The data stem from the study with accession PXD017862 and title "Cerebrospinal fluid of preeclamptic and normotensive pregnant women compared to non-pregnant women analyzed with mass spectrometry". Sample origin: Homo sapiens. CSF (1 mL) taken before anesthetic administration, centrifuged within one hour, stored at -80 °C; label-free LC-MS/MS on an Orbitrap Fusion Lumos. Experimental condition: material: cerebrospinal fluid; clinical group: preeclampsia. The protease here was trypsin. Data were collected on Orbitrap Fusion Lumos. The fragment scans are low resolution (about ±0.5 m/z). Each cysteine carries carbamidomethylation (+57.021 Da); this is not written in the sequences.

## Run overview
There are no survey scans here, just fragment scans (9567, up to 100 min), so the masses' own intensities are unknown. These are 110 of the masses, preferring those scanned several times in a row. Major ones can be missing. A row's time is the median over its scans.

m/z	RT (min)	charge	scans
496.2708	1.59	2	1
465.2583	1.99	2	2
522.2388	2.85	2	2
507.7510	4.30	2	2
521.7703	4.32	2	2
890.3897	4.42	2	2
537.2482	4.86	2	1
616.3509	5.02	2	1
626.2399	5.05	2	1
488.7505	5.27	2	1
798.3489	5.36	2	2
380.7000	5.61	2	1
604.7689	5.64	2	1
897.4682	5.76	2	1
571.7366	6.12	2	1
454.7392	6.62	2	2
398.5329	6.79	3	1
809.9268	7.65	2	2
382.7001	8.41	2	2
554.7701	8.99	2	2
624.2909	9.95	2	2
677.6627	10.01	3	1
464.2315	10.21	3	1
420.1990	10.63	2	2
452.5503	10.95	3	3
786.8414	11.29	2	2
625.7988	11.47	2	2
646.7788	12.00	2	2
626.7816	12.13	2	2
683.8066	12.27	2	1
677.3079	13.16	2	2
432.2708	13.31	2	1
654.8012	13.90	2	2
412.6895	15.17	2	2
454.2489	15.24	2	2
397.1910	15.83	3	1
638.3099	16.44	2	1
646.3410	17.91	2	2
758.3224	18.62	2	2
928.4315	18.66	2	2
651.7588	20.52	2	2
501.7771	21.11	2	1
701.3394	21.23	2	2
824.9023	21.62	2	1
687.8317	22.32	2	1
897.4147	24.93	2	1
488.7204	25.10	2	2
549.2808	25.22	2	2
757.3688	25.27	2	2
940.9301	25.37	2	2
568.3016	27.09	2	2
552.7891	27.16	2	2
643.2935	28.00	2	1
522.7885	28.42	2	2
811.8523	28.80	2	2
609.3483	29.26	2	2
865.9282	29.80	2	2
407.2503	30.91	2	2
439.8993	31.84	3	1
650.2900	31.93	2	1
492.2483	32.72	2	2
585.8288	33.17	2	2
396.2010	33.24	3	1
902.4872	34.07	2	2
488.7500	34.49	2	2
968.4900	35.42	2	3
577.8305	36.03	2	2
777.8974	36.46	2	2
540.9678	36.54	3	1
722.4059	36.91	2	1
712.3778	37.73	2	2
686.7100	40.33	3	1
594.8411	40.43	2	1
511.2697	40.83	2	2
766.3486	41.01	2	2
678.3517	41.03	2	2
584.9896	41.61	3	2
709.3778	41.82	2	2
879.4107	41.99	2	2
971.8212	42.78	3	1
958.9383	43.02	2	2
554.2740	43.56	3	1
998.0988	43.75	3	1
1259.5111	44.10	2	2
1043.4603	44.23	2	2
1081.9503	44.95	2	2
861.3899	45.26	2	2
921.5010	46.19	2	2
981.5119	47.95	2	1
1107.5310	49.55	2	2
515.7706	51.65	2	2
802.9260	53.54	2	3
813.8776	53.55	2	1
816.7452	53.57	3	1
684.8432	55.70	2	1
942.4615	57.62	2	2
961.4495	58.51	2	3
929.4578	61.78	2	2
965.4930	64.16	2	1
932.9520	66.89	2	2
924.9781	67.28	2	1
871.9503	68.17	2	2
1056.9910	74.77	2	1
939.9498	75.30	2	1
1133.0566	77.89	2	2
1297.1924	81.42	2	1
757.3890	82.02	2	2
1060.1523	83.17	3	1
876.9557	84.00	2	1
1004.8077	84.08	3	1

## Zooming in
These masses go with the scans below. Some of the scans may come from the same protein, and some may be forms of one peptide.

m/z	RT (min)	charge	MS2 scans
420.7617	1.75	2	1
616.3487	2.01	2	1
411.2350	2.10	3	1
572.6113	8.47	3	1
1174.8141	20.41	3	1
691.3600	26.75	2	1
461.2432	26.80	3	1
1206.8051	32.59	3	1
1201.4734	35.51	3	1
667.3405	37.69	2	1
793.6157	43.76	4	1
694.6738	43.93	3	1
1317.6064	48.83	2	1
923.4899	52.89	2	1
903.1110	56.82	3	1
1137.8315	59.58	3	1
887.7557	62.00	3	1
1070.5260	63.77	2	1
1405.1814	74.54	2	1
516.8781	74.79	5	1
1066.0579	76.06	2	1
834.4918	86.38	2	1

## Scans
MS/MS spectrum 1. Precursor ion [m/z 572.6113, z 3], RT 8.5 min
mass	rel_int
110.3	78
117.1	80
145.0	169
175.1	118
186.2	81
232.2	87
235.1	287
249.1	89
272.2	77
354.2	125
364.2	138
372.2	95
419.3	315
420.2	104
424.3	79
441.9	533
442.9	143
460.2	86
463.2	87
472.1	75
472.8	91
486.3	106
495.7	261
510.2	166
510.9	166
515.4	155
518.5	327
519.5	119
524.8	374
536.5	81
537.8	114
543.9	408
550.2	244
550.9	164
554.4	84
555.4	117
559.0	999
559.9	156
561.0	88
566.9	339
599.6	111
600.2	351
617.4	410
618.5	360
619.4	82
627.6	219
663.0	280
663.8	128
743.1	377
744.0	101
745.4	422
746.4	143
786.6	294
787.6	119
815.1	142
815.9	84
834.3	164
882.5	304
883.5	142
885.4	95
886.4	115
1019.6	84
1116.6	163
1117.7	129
Ion assignments: 175.1 -> y1, 419.3 -> y3, 518.5 -> y4, 617.4 -> y5, 745.4 -> y6, 882.5 -> y7, 441.9 -> y7^2+, 1019.6 -> y8, 510.2 -> y8^2+, 1116.6 -> y9, 559.0 -> y9^2+, 627.6 -> y10^2+, 663.0 -> y11^2+, 743.1 -> y12^2+, 786.6 -> y13^2+, 524.8 -> y13^3+, 815.1 -> y14^2+, 543.9 -> y14^3+, 145.0 -> b2, 232.2 -> b3, 463.2 -> b5, 600.2 -> b6, 834.3 -> b8, 486.3 -> b9^2+, 550.2 -> b10^2+, 566.9 -> prec-18^3+, 420.2 -> y3 M+1, 519.5 -> y4 M+1, 746.4 -> y6 M+1, 883.5 -> y7 M+1, 1117.7 -> y9 M+1
Peptide call: SGSCAHPHHQVVPFR (confident)

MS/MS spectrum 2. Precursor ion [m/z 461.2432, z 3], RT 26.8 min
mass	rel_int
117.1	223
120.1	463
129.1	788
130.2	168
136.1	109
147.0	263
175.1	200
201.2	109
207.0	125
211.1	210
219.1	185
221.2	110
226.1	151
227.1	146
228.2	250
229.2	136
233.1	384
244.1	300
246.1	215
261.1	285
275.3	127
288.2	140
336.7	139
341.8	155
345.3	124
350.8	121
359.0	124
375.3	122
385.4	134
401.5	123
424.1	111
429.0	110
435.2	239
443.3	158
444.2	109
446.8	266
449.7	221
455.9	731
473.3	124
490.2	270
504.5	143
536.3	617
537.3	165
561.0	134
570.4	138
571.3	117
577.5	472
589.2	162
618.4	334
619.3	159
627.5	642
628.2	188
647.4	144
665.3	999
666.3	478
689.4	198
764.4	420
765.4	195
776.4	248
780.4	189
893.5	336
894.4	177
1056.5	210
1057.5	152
Ion assignments: 175.1 -> y1, 288.2 -> y2, 435.2 -> y3, 536.3 -> y4, 665.3 -> y5, 764.4 -> y6, 446.8 -> y7^2+, 504.5 -> y8^2+, 627.5 -> y10^2+, 244.1 -> b2, 375.3 -> b3, 490.2 -> b4, 647.4 -> y5-18, 226.1 -> b2-18, 618.4 -> b5 or y10-18^2+, 120.1 -> imm(F), 537.3 -> y4 M+1, 666.3 -> y5 M+1, 765.4 -> y6 M+1
Peptide call: KDMDKVETFLR (confident)

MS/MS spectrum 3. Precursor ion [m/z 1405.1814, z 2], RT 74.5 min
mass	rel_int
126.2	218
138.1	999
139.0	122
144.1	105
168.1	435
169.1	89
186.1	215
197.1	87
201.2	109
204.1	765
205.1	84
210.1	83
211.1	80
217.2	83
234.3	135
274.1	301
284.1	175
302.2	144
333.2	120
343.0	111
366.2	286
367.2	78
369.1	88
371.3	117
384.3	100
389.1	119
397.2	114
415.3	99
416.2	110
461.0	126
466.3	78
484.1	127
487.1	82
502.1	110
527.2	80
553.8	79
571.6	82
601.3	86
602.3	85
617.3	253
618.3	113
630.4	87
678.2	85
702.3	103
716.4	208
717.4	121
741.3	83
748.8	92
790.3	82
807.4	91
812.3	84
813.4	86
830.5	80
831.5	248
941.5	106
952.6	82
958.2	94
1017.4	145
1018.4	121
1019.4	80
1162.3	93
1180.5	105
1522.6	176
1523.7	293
Ion assignments: 234.3 -> y2, 333.2 -> y3, 617.3 -> y6, 716.4 -> y7, 831.5 -> y8, 1017.4 -> y9, 1180.5 -> y10, 1522.6 -> y13, 201.2 -> b2, 302.2 -> b3, 415.3 -> b4, 502.1 -> b5, 217.2 -> y2-17, 813.4 -> y8-18, 284.1 -> b3-18, 397.2 -> b4-18, 830.5 -> b8-18, 274.1 -> a3, 618.3 -> y6 M+1, 717.4 -> y7 M+1
Peptide call: SITLSCSVAGDPVPNMYWDVGNLVSK (fairly confident)

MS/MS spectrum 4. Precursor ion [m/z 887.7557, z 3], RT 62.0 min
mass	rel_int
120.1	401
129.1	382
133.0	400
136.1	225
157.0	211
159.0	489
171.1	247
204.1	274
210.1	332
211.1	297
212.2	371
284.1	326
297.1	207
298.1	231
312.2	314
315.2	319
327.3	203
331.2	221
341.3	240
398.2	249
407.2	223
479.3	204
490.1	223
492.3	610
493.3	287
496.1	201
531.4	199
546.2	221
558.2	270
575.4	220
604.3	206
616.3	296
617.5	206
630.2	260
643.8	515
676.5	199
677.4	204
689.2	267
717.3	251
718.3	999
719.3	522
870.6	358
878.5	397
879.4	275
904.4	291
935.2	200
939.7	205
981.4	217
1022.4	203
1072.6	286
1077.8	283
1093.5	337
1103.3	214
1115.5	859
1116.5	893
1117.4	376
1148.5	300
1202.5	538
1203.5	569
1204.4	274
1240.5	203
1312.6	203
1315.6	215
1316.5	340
Ion assignments: 492.3 -> y4, 718.3 -> y6, 904.4 -> y7, 1115.5 -> y9, 558.2 -> y9^2+, 1202.5 -> y10, 1315.6 -> y11, 171.1 -> b2, 331.2 -> b3, 717.3 -> b7, 546.2 -> b11^2+, 1148.5 -> b12, 870.6 -> b18-18^2+, 604.3 -> b6 or y5-17, 136.1 -> imm(Y), 159.0 -> imm(W), 719.3 -> y6 M+1
Peptide call: AVCSGEITDSAGVVLSPNWPEPYGR (fairly confident)

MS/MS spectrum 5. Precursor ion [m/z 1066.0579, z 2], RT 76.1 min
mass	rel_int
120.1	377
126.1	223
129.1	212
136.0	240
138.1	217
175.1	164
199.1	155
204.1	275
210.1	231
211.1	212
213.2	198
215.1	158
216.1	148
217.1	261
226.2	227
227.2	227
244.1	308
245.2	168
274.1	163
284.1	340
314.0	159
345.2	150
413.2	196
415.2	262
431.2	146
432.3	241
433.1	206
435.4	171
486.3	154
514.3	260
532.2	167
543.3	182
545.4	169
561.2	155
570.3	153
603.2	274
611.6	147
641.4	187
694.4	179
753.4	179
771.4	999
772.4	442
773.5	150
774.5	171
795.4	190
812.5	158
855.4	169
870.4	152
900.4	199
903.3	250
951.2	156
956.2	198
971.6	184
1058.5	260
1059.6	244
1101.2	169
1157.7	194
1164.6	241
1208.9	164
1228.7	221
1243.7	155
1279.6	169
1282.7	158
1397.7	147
Ion assignments: 204.1 -> y2, 432.3 -> y4, 545.4 -> y5, 771.4 -> y7, 870.4 -> y8, 971.6 -> y9, 1058.5 -> y10, 1157.7 -> y11, 1228.7 -> y12, 199.1 -> b2, 433.1 -> b4, 532.2 -> b5, 903.3 -> b8, 129.1 -> y1-18, 753.4 -> y7-18, 514.3 -> b5-18, 561.2 -> a6, 415.2 -> b4-18 or y4-17, 120.1 -> imm(F), 772.4 -> y7 M+1
Peptide call: TPFSVGWQAVSTVPELIDGK (confident)

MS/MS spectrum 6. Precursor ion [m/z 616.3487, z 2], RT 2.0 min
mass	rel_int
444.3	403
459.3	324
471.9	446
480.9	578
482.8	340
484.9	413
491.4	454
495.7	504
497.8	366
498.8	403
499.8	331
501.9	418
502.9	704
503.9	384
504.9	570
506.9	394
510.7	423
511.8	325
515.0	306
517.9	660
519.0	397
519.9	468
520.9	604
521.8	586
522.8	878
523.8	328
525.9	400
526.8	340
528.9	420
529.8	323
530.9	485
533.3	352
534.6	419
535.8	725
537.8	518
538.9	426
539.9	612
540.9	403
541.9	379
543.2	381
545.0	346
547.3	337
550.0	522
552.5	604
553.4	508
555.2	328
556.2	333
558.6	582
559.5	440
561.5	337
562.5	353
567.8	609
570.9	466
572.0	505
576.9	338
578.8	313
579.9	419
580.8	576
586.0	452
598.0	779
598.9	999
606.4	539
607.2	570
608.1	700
Ion assignments: 444.3 -> y4
Peptide call: LQGSHHKPLSK (confident)

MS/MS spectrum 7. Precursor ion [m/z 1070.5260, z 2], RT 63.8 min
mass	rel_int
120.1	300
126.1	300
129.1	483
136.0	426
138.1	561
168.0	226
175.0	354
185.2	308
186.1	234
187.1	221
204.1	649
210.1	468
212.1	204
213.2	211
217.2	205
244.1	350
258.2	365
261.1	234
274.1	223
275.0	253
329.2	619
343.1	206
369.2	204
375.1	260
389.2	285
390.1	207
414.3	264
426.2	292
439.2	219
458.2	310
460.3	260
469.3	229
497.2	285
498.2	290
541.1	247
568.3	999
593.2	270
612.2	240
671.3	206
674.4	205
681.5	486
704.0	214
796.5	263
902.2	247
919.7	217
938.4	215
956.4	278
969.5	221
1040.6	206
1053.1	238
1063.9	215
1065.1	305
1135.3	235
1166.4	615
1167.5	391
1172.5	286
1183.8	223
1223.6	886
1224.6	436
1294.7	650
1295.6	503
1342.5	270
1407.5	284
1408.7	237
Ion assignments: 175.0 -> y1, 329.2 -> y3, 568.3 -> y6, 681.5 -> y7, 796.5 -> y8, 1166.4 -> y11, 1223.6 -> y12, 612.2 -> y12^2+, 1294.7 -> y13, 369.2 -> b3-18, 426.2 -> b4-18, 497.2 -> b5-18, 498.2 -> b5-17, 956.4 -> b10-18, 120.1 -> imm(F), 1167.5 -> y11 M+1, 1224.6 -> y12 M+1, 1295.6 -> y13 M+1
Peptide call: EEQGAAFLAGPSWDLPAAPGR (fairly confident)

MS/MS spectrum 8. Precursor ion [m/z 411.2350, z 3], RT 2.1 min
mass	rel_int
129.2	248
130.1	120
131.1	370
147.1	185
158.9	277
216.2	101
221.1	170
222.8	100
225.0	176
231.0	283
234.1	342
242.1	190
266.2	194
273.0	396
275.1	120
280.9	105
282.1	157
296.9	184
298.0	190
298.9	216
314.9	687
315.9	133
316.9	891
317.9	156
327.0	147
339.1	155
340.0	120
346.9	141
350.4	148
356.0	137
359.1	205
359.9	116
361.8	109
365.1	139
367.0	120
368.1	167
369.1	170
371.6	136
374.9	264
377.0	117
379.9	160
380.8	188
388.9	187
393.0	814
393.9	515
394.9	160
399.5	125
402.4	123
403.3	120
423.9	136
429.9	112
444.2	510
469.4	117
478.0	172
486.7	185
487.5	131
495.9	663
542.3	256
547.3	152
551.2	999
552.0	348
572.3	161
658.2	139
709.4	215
Ion assignments: 147.1 -> y1, 234.1 -> y2, 444.2 -> y4, 572.3 -> y5, 709.4 -> y6, 423.9 -> y7^2+, 495.9 -> y9^2+, 242.1 -> b2, 225.0 -> b2-17, 282.1 -> b3-17, 369.1 -> b4-17
Peptide call: LQGSHHKPLSK (confident)

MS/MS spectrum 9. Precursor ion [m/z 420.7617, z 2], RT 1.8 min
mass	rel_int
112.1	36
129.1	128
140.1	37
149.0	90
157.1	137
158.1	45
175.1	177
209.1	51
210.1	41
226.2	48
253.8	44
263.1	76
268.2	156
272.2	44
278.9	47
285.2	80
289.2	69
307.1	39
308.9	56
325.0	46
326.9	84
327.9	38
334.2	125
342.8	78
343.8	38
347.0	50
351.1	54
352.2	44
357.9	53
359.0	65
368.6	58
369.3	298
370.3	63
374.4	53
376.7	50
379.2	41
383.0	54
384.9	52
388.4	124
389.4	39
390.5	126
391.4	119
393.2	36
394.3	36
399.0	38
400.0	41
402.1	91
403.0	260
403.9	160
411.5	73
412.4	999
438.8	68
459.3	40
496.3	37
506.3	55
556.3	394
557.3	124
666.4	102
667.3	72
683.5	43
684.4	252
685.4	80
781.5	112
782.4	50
Ion assignments: 175.1 -> y1, 289.2 -> y3, 459.3 -> y5, 556.3 -> y6, 684.4 -> y7, 285.2 -> b2, 666.4 -> b7, 157.1 -> y1-18, 272.2 -> y3-17, 268.2 -> b2-17, 129.1 -> a1, 557.3 -> y6 M+1, 685.4 -> y7 M+1
Peptide call: RKPGIGGR (confident)

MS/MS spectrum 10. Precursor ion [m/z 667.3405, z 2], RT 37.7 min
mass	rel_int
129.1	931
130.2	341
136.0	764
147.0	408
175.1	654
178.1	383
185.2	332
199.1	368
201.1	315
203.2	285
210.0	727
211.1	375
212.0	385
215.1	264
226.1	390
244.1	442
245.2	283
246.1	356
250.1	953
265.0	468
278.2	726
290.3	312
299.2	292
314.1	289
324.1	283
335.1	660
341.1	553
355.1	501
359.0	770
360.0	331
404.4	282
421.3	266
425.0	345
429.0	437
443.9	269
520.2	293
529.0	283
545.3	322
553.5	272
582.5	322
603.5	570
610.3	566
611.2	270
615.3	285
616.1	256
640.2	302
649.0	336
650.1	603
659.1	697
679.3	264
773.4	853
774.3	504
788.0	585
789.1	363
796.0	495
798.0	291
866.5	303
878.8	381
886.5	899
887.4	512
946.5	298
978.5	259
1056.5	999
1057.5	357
Ion assignments: 147.0 -> y1, 610.3 -> y4, 773.4 -> y5, 886.5 -> y6, 443.9 -> y6^2+, 1056.5 -> y8, 529.0 -> y8^2+, 278.2 -> b2, 335.1 -> b3, 250.1 -> a2, 136.0 -> imm(Y), 611.2 -> y4 M+1, 774.3 -> y5 M+1, 887.4 -> y6 M+1, 1057.5 -> y8 M+1
Peptide call: NYGLLYCFRK (confident)

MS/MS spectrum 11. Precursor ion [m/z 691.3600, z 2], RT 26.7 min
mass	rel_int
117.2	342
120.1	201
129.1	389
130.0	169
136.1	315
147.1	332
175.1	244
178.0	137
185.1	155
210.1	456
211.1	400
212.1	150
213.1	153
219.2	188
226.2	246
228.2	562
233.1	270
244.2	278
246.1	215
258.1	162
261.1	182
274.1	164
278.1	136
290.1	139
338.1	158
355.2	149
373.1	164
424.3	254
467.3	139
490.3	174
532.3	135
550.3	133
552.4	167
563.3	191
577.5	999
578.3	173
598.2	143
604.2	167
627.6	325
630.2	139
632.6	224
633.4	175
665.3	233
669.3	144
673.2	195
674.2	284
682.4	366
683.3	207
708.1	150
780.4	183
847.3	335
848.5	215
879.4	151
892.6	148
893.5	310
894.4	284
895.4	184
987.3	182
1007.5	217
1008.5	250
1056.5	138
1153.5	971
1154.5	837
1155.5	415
Ion assignments: 147.1 -> y1, 550.3 -> y4, 665.3 -> y5, 780.4 -> y6, 893.5 -> y7, 1056.5 -> y8, 1153.5 -> y9, 577.5 -> y9^2+, 228.2 -> b2, 129.1 -> y1-18, 258.1 -> y2-17, 532.3 -> y4-18, 210.1 -> b2-18, 120.1 -> imm(F), 136.1 -> imm(Y), 1154.5 -> y9 M+1
Peptide call: VQPYLDDFQKK via the M+1 peak (fairly confident)

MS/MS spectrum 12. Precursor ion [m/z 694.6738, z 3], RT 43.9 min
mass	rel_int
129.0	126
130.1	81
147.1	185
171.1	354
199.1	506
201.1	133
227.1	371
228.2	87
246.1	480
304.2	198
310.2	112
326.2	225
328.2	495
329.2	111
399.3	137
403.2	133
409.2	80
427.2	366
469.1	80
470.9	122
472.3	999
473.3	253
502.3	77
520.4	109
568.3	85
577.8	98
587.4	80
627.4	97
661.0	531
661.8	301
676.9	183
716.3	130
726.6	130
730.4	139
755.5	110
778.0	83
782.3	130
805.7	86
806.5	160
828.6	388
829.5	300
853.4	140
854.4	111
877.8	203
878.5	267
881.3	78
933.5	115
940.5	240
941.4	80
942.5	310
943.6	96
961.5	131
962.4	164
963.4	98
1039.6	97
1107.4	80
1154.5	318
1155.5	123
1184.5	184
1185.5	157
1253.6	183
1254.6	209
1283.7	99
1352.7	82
Ion assignments: 1254.6 -> y10, 828.6 -> y14^2+, 326.2 -> b3, 427.2 -> b4, 587.4 -> b5, 1253.6 -> b11, 627.4 -> b11^2+, 877.8 -> b15^2+, 568.3 -> y5-18, 409.2 -> b4-18, 201.1 -> a2, 399.3 -> a4
Peptide call: MPPTCSPGLRRQDWAPGR (tentative)

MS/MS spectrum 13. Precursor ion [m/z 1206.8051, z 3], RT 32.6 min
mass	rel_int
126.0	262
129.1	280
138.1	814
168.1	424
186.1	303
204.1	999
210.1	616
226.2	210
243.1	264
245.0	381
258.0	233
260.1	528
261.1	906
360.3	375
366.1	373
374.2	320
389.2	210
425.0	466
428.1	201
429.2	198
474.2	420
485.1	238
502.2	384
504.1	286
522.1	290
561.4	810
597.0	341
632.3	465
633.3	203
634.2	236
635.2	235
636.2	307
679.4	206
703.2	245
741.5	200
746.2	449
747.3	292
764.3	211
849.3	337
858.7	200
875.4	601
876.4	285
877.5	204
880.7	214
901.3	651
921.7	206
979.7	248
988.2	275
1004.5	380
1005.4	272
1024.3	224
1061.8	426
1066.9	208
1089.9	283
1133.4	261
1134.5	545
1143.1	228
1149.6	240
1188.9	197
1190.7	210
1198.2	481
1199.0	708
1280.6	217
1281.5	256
Ion assignments: 261.1 -> y2, 360.3 -> y3, 474.2 -> y4, 561.4 -> y5, 632.3 -> y6, 746.2 -> y7, 875.4 -> y8, 1004.5 -> y9, 1133.4 -> y10, 1280.6 -> y11, 260.1 -> b2, 389.2 -> b3, 504.1 -> b4, 129.1 -> y1-18, 243.1 -> b2-17 or y2-18, 876.4 -> y8 M+1, 1005.4 -> y9 M+1
Peptide call: MQEDEFDQGNQEQEDNSNAEM[Oxidation]EEENASNVNK (fairly confident)

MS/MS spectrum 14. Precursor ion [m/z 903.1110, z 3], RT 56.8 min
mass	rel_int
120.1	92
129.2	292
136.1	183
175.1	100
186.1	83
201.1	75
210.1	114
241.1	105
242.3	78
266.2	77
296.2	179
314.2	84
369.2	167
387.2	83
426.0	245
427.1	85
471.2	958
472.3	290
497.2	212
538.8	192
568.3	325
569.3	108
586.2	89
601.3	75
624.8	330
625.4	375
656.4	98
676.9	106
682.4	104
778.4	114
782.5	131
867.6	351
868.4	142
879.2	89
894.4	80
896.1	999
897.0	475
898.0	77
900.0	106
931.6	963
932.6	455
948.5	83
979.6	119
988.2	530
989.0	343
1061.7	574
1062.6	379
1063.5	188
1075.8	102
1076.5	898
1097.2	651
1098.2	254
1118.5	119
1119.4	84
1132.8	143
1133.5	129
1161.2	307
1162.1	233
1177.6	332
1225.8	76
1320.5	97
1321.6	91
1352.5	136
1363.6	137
Against scan 7, the neutral mass is about 567.27 Da heavier. The peaks in common include that scan's y1. Shifted by that mass, divided by the ion's charge: that scan's y8 to 1363.6 (y14 here), y12^2+ to 896.1 (y18^2+ here).
Ion assignments: 175.1 -> y1, 471.2 -> y5, 624.8 -> y13^2+, 1363.6 -> y14, 682.4 -> y14^2+, 867.6 -> y17^2+, 896.1 -> y18^2+, 931.6 -> y19^2+, 988.2 -> y20^2+, 1097.2 -> y22^2+, 1132.8 -> y23^2+, 1161.2 -> y24^2+, 387.2 -> b3, 782.5 -> y8-17, 241.1 -> b2-18, 369.2 -> b3-18, 426.0 -> b4-18, 497.2 -> b5-18, 586.2 -> y6 or b6, 1061.7 -> y21^2+ or b21^2+, 120.1 -> imm(F), 427.1 -> b4-18 M+1, 472.3 -> y5 M+1
Peptide call: EEQGAAFLAGPSWDLPAAPGRDPAAGR (confident)

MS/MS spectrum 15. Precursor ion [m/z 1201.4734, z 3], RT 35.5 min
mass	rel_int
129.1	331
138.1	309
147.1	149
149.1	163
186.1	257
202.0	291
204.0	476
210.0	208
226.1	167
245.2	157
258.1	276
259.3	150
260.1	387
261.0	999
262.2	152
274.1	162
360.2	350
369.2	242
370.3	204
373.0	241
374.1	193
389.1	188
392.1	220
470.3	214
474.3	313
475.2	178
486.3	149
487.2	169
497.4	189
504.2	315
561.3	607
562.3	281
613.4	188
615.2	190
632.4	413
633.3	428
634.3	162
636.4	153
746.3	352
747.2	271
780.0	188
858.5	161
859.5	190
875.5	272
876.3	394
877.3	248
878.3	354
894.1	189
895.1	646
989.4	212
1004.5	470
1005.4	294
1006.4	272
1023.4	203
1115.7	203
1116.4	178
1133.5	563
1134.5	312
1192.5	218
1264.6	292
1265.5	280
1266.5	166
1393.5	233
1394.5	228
Relative to scan 13, the neutral mass is about 16.00 Da lighter. Recurring here: that scan's y3, y4, y5, y6, y7, y8, y9 and y10. Moved by the same mass: scan 13's y11 to 1264.6.
Ion assignments: 147.1 -> y1, 261.0 -> y2, 360.2 -> y3, 474.3 -> y4, 561.3 -> y5, 632.4 -> y6, 746.3 -> y7, 875.5 -> y8, 1004.5 -> y9, 1133.5 -> y10, 1264.6 -> y11, 1393.5 -> y12, 260.1 -> b2, 389.1 -> b3, 504.2 -> b4, 633.3 -> b5, 1023.4 -> b8, 129.1 -> y1-18, 858.5 -> y8-17, 1116.4 -> y10-17, 487.2 -> b4-17, 615.2 -> b5-18, 878.3 -> b7-17, 562.3 -> y5 M+1, 634.3 -> b5 M+1, 1134.5 -> y10 M+1, 1265.5 -> y11 M+1, 1394.5 -> y12 M+1
Peptide call: MQEDEFDQGNQEQEDNSNAEMEEENASNVNK (confident)

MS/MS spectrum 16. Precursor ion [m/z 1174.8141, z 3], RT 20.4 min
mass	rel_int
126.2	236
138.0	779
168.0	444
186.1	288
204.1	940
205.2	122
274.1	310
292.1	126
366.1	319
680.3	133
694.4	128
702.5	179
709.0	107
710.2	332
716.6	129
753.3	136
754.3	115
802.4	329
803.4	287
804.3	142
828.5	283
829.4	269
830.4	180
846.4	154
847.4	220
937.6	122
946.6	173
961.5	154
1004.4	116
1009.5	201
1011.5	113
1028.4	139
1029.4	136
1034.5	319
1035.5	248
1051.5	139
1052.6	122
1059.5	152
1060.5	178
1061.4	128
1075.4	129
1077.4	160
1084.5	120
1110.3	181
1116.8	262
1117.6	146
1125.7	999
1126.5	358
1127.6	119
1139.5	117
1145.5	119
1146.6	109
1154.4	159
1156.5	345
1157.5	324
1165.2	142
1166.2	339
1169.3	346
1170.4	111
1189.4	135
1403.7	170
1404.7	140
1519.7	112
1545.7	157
Ion assignments: 274.1 -> y2, 138.0 -> y2^2+, 846.4 -> y7, 961.5 -> y8, 1075.4 -> y9, 1189.4 -> y10, 946.6 -> y16^2+, 1004.4 -> y17^2+, 1125.7 -> y19^2+, 1154.4 -> y20^2+, 1051.5 -> y27^3+, 694.4 -> b6, 828.5 -> y7-18
Peptide call: ELEHNAEETYGENDENTDDKNNDGEEQEVR (fairly confident)

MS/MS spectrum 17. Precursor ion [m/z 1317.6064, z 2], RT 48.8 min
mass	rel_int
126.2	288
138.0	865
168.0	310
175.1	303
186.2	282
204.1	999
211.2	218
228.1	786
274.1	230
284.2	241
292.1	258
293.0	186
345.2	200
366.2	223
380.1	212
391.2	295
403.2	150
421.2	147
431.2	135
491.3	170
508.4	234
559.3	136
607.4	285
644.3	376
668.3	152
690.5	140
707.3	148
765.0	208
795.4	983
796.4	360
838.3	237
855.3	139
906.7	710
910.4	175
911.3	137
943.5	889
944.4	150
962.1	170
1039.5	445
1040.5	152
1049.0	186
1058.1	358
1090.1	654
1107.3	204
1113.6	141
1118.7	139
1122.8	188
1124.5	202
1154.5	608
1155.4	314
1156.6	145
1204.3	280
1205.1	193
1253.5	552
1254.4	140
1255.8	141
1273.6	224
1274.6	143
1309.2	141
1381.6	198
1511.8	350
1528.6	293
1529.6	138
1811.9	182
Ion assignments: 175.1 -> y1, 274.1 -> y2, 345.2 -> y3, 508.4 -> y4, 607.4 -> y5, 795.4 -> y7, 910.4 -> y8, 1039.5 -> y9, 1154.5 -> y10, 1253.5 -> y11, 1528.6 -> y13, 765.0 -> y13^2+, 1811.9 -> y16, 906.7 -> y16^2+, 1058.1 -> y19^2+, 1204.3 -> y21^2+, 228.1 -> b2, 391.2 -> b3, 491.3 -> y4-17, 962.1 -> y17-18^2+, 1049.0 -> y19-18^2+, 1113.6 -> y20-18^2+, 211.2 -> b2-17, 1381.6 -> y12 or b12, 796.4 -> y7 M+1, 1040.5 -> y9 M+1, 1155.4 -> y10 M+1, 1254.4 -> y11 M+1, 1529.6 -> y13 M+1
Peptide call: VQYESSEPADFKVDEDGMVYAVR (confident)

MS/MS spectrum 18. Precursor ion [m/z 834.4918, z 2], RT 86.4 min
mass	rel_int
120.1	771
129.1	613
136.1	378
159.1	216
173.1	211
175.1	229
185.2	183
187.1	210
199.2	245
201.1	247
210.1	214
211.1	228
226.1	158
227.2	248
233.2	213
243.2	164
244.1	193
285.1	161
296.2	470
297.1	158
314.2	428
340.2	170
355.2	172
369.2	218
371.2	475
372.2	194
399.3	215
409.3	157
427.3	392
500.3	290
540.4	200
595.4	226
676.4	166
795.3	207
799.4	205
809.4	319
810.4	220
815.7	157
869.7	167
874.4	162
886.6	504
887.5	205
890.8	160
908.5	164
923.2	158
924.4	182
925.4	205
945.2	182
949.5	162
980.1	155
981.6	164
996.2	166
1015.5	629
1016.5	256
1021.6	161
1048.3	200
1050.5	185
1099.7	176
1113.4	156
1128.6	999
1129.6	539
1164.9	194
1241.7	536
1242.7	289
Ion assignments: 175.1 -> y1, 371.2 -> y3, 500.3 -> y4, 799.4 -> y6, 886.6 -> y7, 1015.5 -> y8, 1128.6 -> y9, 1241.7 -> y10, 201.1 -> b2, 314.2 -> b3, 427.3 -> b4, 540.4 -> b5, 296.2 -> b3-18, 409.3 -> b4-18, 173.1 -> a2, 399.3 -> a4, 159.1 -> imm(W), 887.5 -> y7 M+1, 1016.5 -> y8 M+1, 1129.6 -> y9 M+1, 1242.7 -> y10 M+1
Peptide call: ISLLLIESWLEPVR (confident)

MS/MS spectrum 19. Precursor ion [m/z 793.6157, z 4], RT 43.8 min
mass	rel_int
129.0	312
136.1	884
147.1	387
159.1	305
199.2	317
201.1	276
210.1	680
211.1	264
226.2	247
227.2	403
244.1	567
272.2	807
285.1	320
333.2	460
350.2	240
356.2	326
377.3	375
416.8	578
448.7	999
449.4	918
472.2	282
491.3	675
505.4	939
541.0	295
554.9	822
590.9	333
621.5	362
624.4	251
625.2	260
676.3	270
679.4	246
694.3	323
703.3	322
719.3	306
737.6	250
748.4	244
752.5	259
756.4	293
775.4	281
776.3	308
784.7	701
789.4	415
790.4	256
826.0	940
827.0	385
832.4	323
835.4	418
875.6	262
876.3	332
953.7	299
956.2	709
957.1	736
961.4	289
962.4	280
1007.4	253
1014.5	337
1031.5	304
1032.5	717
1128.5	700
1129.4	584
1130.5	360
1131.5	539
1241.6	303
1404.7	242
Ion assignments: 147.1 -> y1, 333.2 -> y2, 748.4 -> y6, 1128.5 -> y10, 1241.6 -> y11, 1404.7 -> y12, 752.5 -> y13^2+, 953.7 -> y17^2+, 1032.5 -> y19^2+, 285.1 -> b2, 448.7 -> b7^2+, 505.4 -> b8^2+, 784.7 -> b14^2+, 129.0 -> y1-18, 775.4 -> b14-18^2+, 875.6 -> b16-18^2+, 554.9 -> b9^2+ or y15^3+, 789.4 -> prec-18^4+, 136.1 -> imm(Y), 159.1 -> imm(W), 1129.4 -> y10 M+1
Peptide call: HFDM[Oxidation]PHDIVASEDGTVYIGDAHTNTVWK (confident)

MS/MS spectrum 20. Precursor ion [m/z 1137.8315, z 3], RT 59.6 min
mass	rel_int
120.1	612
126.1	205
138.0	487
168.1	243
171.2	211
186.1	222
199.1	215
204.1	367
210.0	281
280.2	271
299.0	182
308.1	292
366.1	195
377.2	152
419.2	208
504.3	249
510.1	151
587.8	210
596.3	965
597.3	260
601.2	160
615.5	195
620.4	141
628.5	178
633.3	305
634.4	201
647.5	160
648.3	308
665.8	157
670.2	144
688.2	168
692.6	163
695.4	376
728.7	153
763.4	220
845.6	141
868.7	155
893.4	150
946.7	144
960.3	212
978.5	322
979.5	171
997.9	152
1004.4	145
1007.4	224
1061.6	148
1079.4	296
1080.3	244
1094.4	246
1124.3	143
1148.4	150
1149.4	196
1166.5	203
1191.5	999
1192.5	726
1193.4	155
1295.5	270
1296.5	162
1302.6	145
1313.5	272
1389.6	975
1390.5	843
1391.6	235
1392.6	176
Ion assignments: 138.0 -> y2^2+, 633.3 -> y5, 893.4 -> y7, 1007.4 -> y8, 1094.4 -> y9, 1191.5 -> y10, 596.3 -> y10^2+, 1389.6 -> y12, 695.4 -> y12^2+, 126.1 -> b2^2+, 648.3 -> b5, 763.4 -> b6, 978.5 -> b8, 1079.4 -> b9, 1166.5 -> b10, 1313.5 -> b11, 960.3 -> b8-18, 1148.4 -> b10-18, 1149.4 -> b10-17, 1295.5 -> b11-18, 504.3 -> y4 or y8^2+, 120.1 -> imm(F), 979.5 -> b8 M+1, 1080.3 -> b9 M+1, 1192.5 -> y10 M+1, 1390.5 -> y12 M+1
Peptide call: YSFLHDSQTSFCFSDSIPTPSNMEETQQK (confident)

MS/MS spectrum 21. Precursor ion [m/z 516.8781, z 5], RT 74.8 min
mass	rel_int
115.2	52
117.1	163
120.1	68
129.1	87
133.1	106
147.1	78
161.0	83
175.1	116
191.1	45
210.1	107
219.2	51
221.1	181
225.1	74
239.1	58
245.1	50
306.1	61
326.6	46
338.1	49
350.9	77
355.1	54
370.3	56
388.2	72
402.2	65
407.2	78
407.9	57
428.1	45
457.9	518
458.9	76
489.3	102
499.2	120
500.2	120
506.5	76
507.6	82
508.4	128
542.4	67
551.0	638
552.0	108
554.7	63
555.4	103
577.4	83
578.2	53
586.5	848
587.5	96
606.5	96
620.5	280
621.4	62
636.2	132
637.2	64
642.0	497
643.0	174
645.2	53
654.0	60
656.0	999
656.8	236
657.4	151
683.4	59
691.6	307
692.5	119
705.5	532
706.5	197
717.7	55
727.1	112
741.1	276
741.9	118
Ion assignments: no ion series assigned
Peptide call: no reliable match

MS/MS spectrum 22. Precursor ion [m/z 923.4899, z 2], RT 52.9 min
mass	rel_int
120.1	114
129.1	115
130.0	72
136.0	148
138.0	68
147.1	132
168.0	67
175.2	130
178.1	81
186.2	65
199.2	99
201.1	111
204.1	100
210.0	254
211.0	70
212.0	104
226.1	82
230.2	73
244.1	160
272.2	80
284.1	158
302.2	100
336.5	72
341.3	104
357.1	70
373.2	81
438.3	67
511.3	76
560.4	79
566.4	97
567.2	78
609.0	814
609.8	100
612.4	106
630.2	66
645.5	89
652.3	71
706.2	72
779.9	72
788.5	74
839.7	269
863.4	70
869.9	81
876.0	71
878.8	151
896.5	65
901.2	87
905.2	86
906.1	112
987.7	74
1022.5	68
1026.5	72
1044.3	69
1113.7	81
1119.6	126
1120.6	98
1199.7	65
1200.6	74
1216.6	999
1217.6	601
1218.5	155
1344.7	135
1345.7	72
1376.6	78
Ion assignments: 175.2 -> y1, 652.3 -> y6, 1022.5 -> y10, 1119.6 -> y11, 560.4 -> y11^2+, 1216.6 -> y12, 609.0 -> y12^2+, 1344.7 -> y14, 302.2 -> b3, 373.2 -> b4, 630.2 -> b7, 1199.7 -> y12-17, 284.1 -> b3-18, 612.4 -> b7-18, 863.4 -> b10-18, 120.1 -> imm(F), 1120.6 -> y11 M+1, 1217.6 -> y12 M+1, 1345.7 -> y14 M+1
Peptide call: TSLAEGAPPGTLVATFSAR (fairly confident)

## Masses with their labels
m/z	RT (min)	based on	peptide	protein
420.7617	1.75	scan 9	RKPGIGGR	CD99L2
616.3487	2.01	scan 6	LQGSHHKPLSK	GPR37
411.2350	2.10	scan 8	LQGSHHKPLSK	GPR37
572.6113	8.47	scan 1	SGSCAHPHHQVVPFR	APLP1
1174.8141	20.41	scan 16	ELEHNAEETYGENDENTDDKNNDGEEQEVR	GOLIM4
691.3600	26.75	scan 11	VQPYLDDFQKK via the M+1 peak	APOA1
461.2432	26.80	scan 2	KDMDKVETFLR	CSH1 (or a close relative)
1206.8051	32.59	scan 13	MQEDEFDQGNQEQEDNSNAEM[Oxidation]EEENASNVNK	SPARCL1
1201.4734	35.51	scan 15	MQEDEFDQGNQEQEDNSNAEMEEENASNVNK	SPARCL1
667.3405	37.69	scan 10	NYGLLYCFRK	CSH1 (or a close relative)
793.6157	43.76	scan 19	HFDM[Oxidation]PHDIVASEDGTVYIGDAHTNTVWK	PAM
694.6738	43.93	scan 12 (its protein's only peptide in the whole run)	MPPTCSPGLRRQDWAPGR (only a guess)	RUSC1, if the peptide is right (rests on one peptide)
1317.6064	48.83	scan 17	VQYESSEPADFKVDEDGMVYAVR	CDH2
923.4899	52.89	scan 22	TSLAEGAPPGTLVATFSAR	CDH15
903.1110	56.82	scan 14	EEQGAAFLAGPSWDLPAAPGRDPAAGR	GPR37
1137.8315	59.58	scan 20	YSFLHDSQTSFCFSDSIPTPSNMEETQQK	CSH1 (or a close relative)
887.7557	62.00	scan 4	AVCSGEITDSAGVVLSPNWPEPYGR	SEZ6
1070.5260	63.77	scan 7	EEQGAAFLAGPSWDLPAAPGR	GPR37
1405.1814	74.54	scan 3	SITLSCSVAGDPVPNMYWDVGNLVSK	NTRK2
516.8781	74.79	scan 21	no label	-
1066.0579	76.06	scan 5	TPFSVGWQAVSTVPELIDGK	CNTN4
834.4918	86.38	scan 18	ISLLLIESWLEPVR	CSH1 (or a close relative)

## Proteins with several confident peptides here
- Scans 2, 10, 18 and 20: 4 peptides of Chorionic somatomammotropin hormone 1 (CSH1, P0DML2). These scans cover residues 68-96, 104-117 and 185-204 of its 217 residues. Each could also come from a close relative.
- Scans 6, 7, 8 and 14: 3 peptides of Prosaposin receptor GPR37 (GPR37, O15354). These scans cover residues 74-100 and 189-199 of its 613 residues.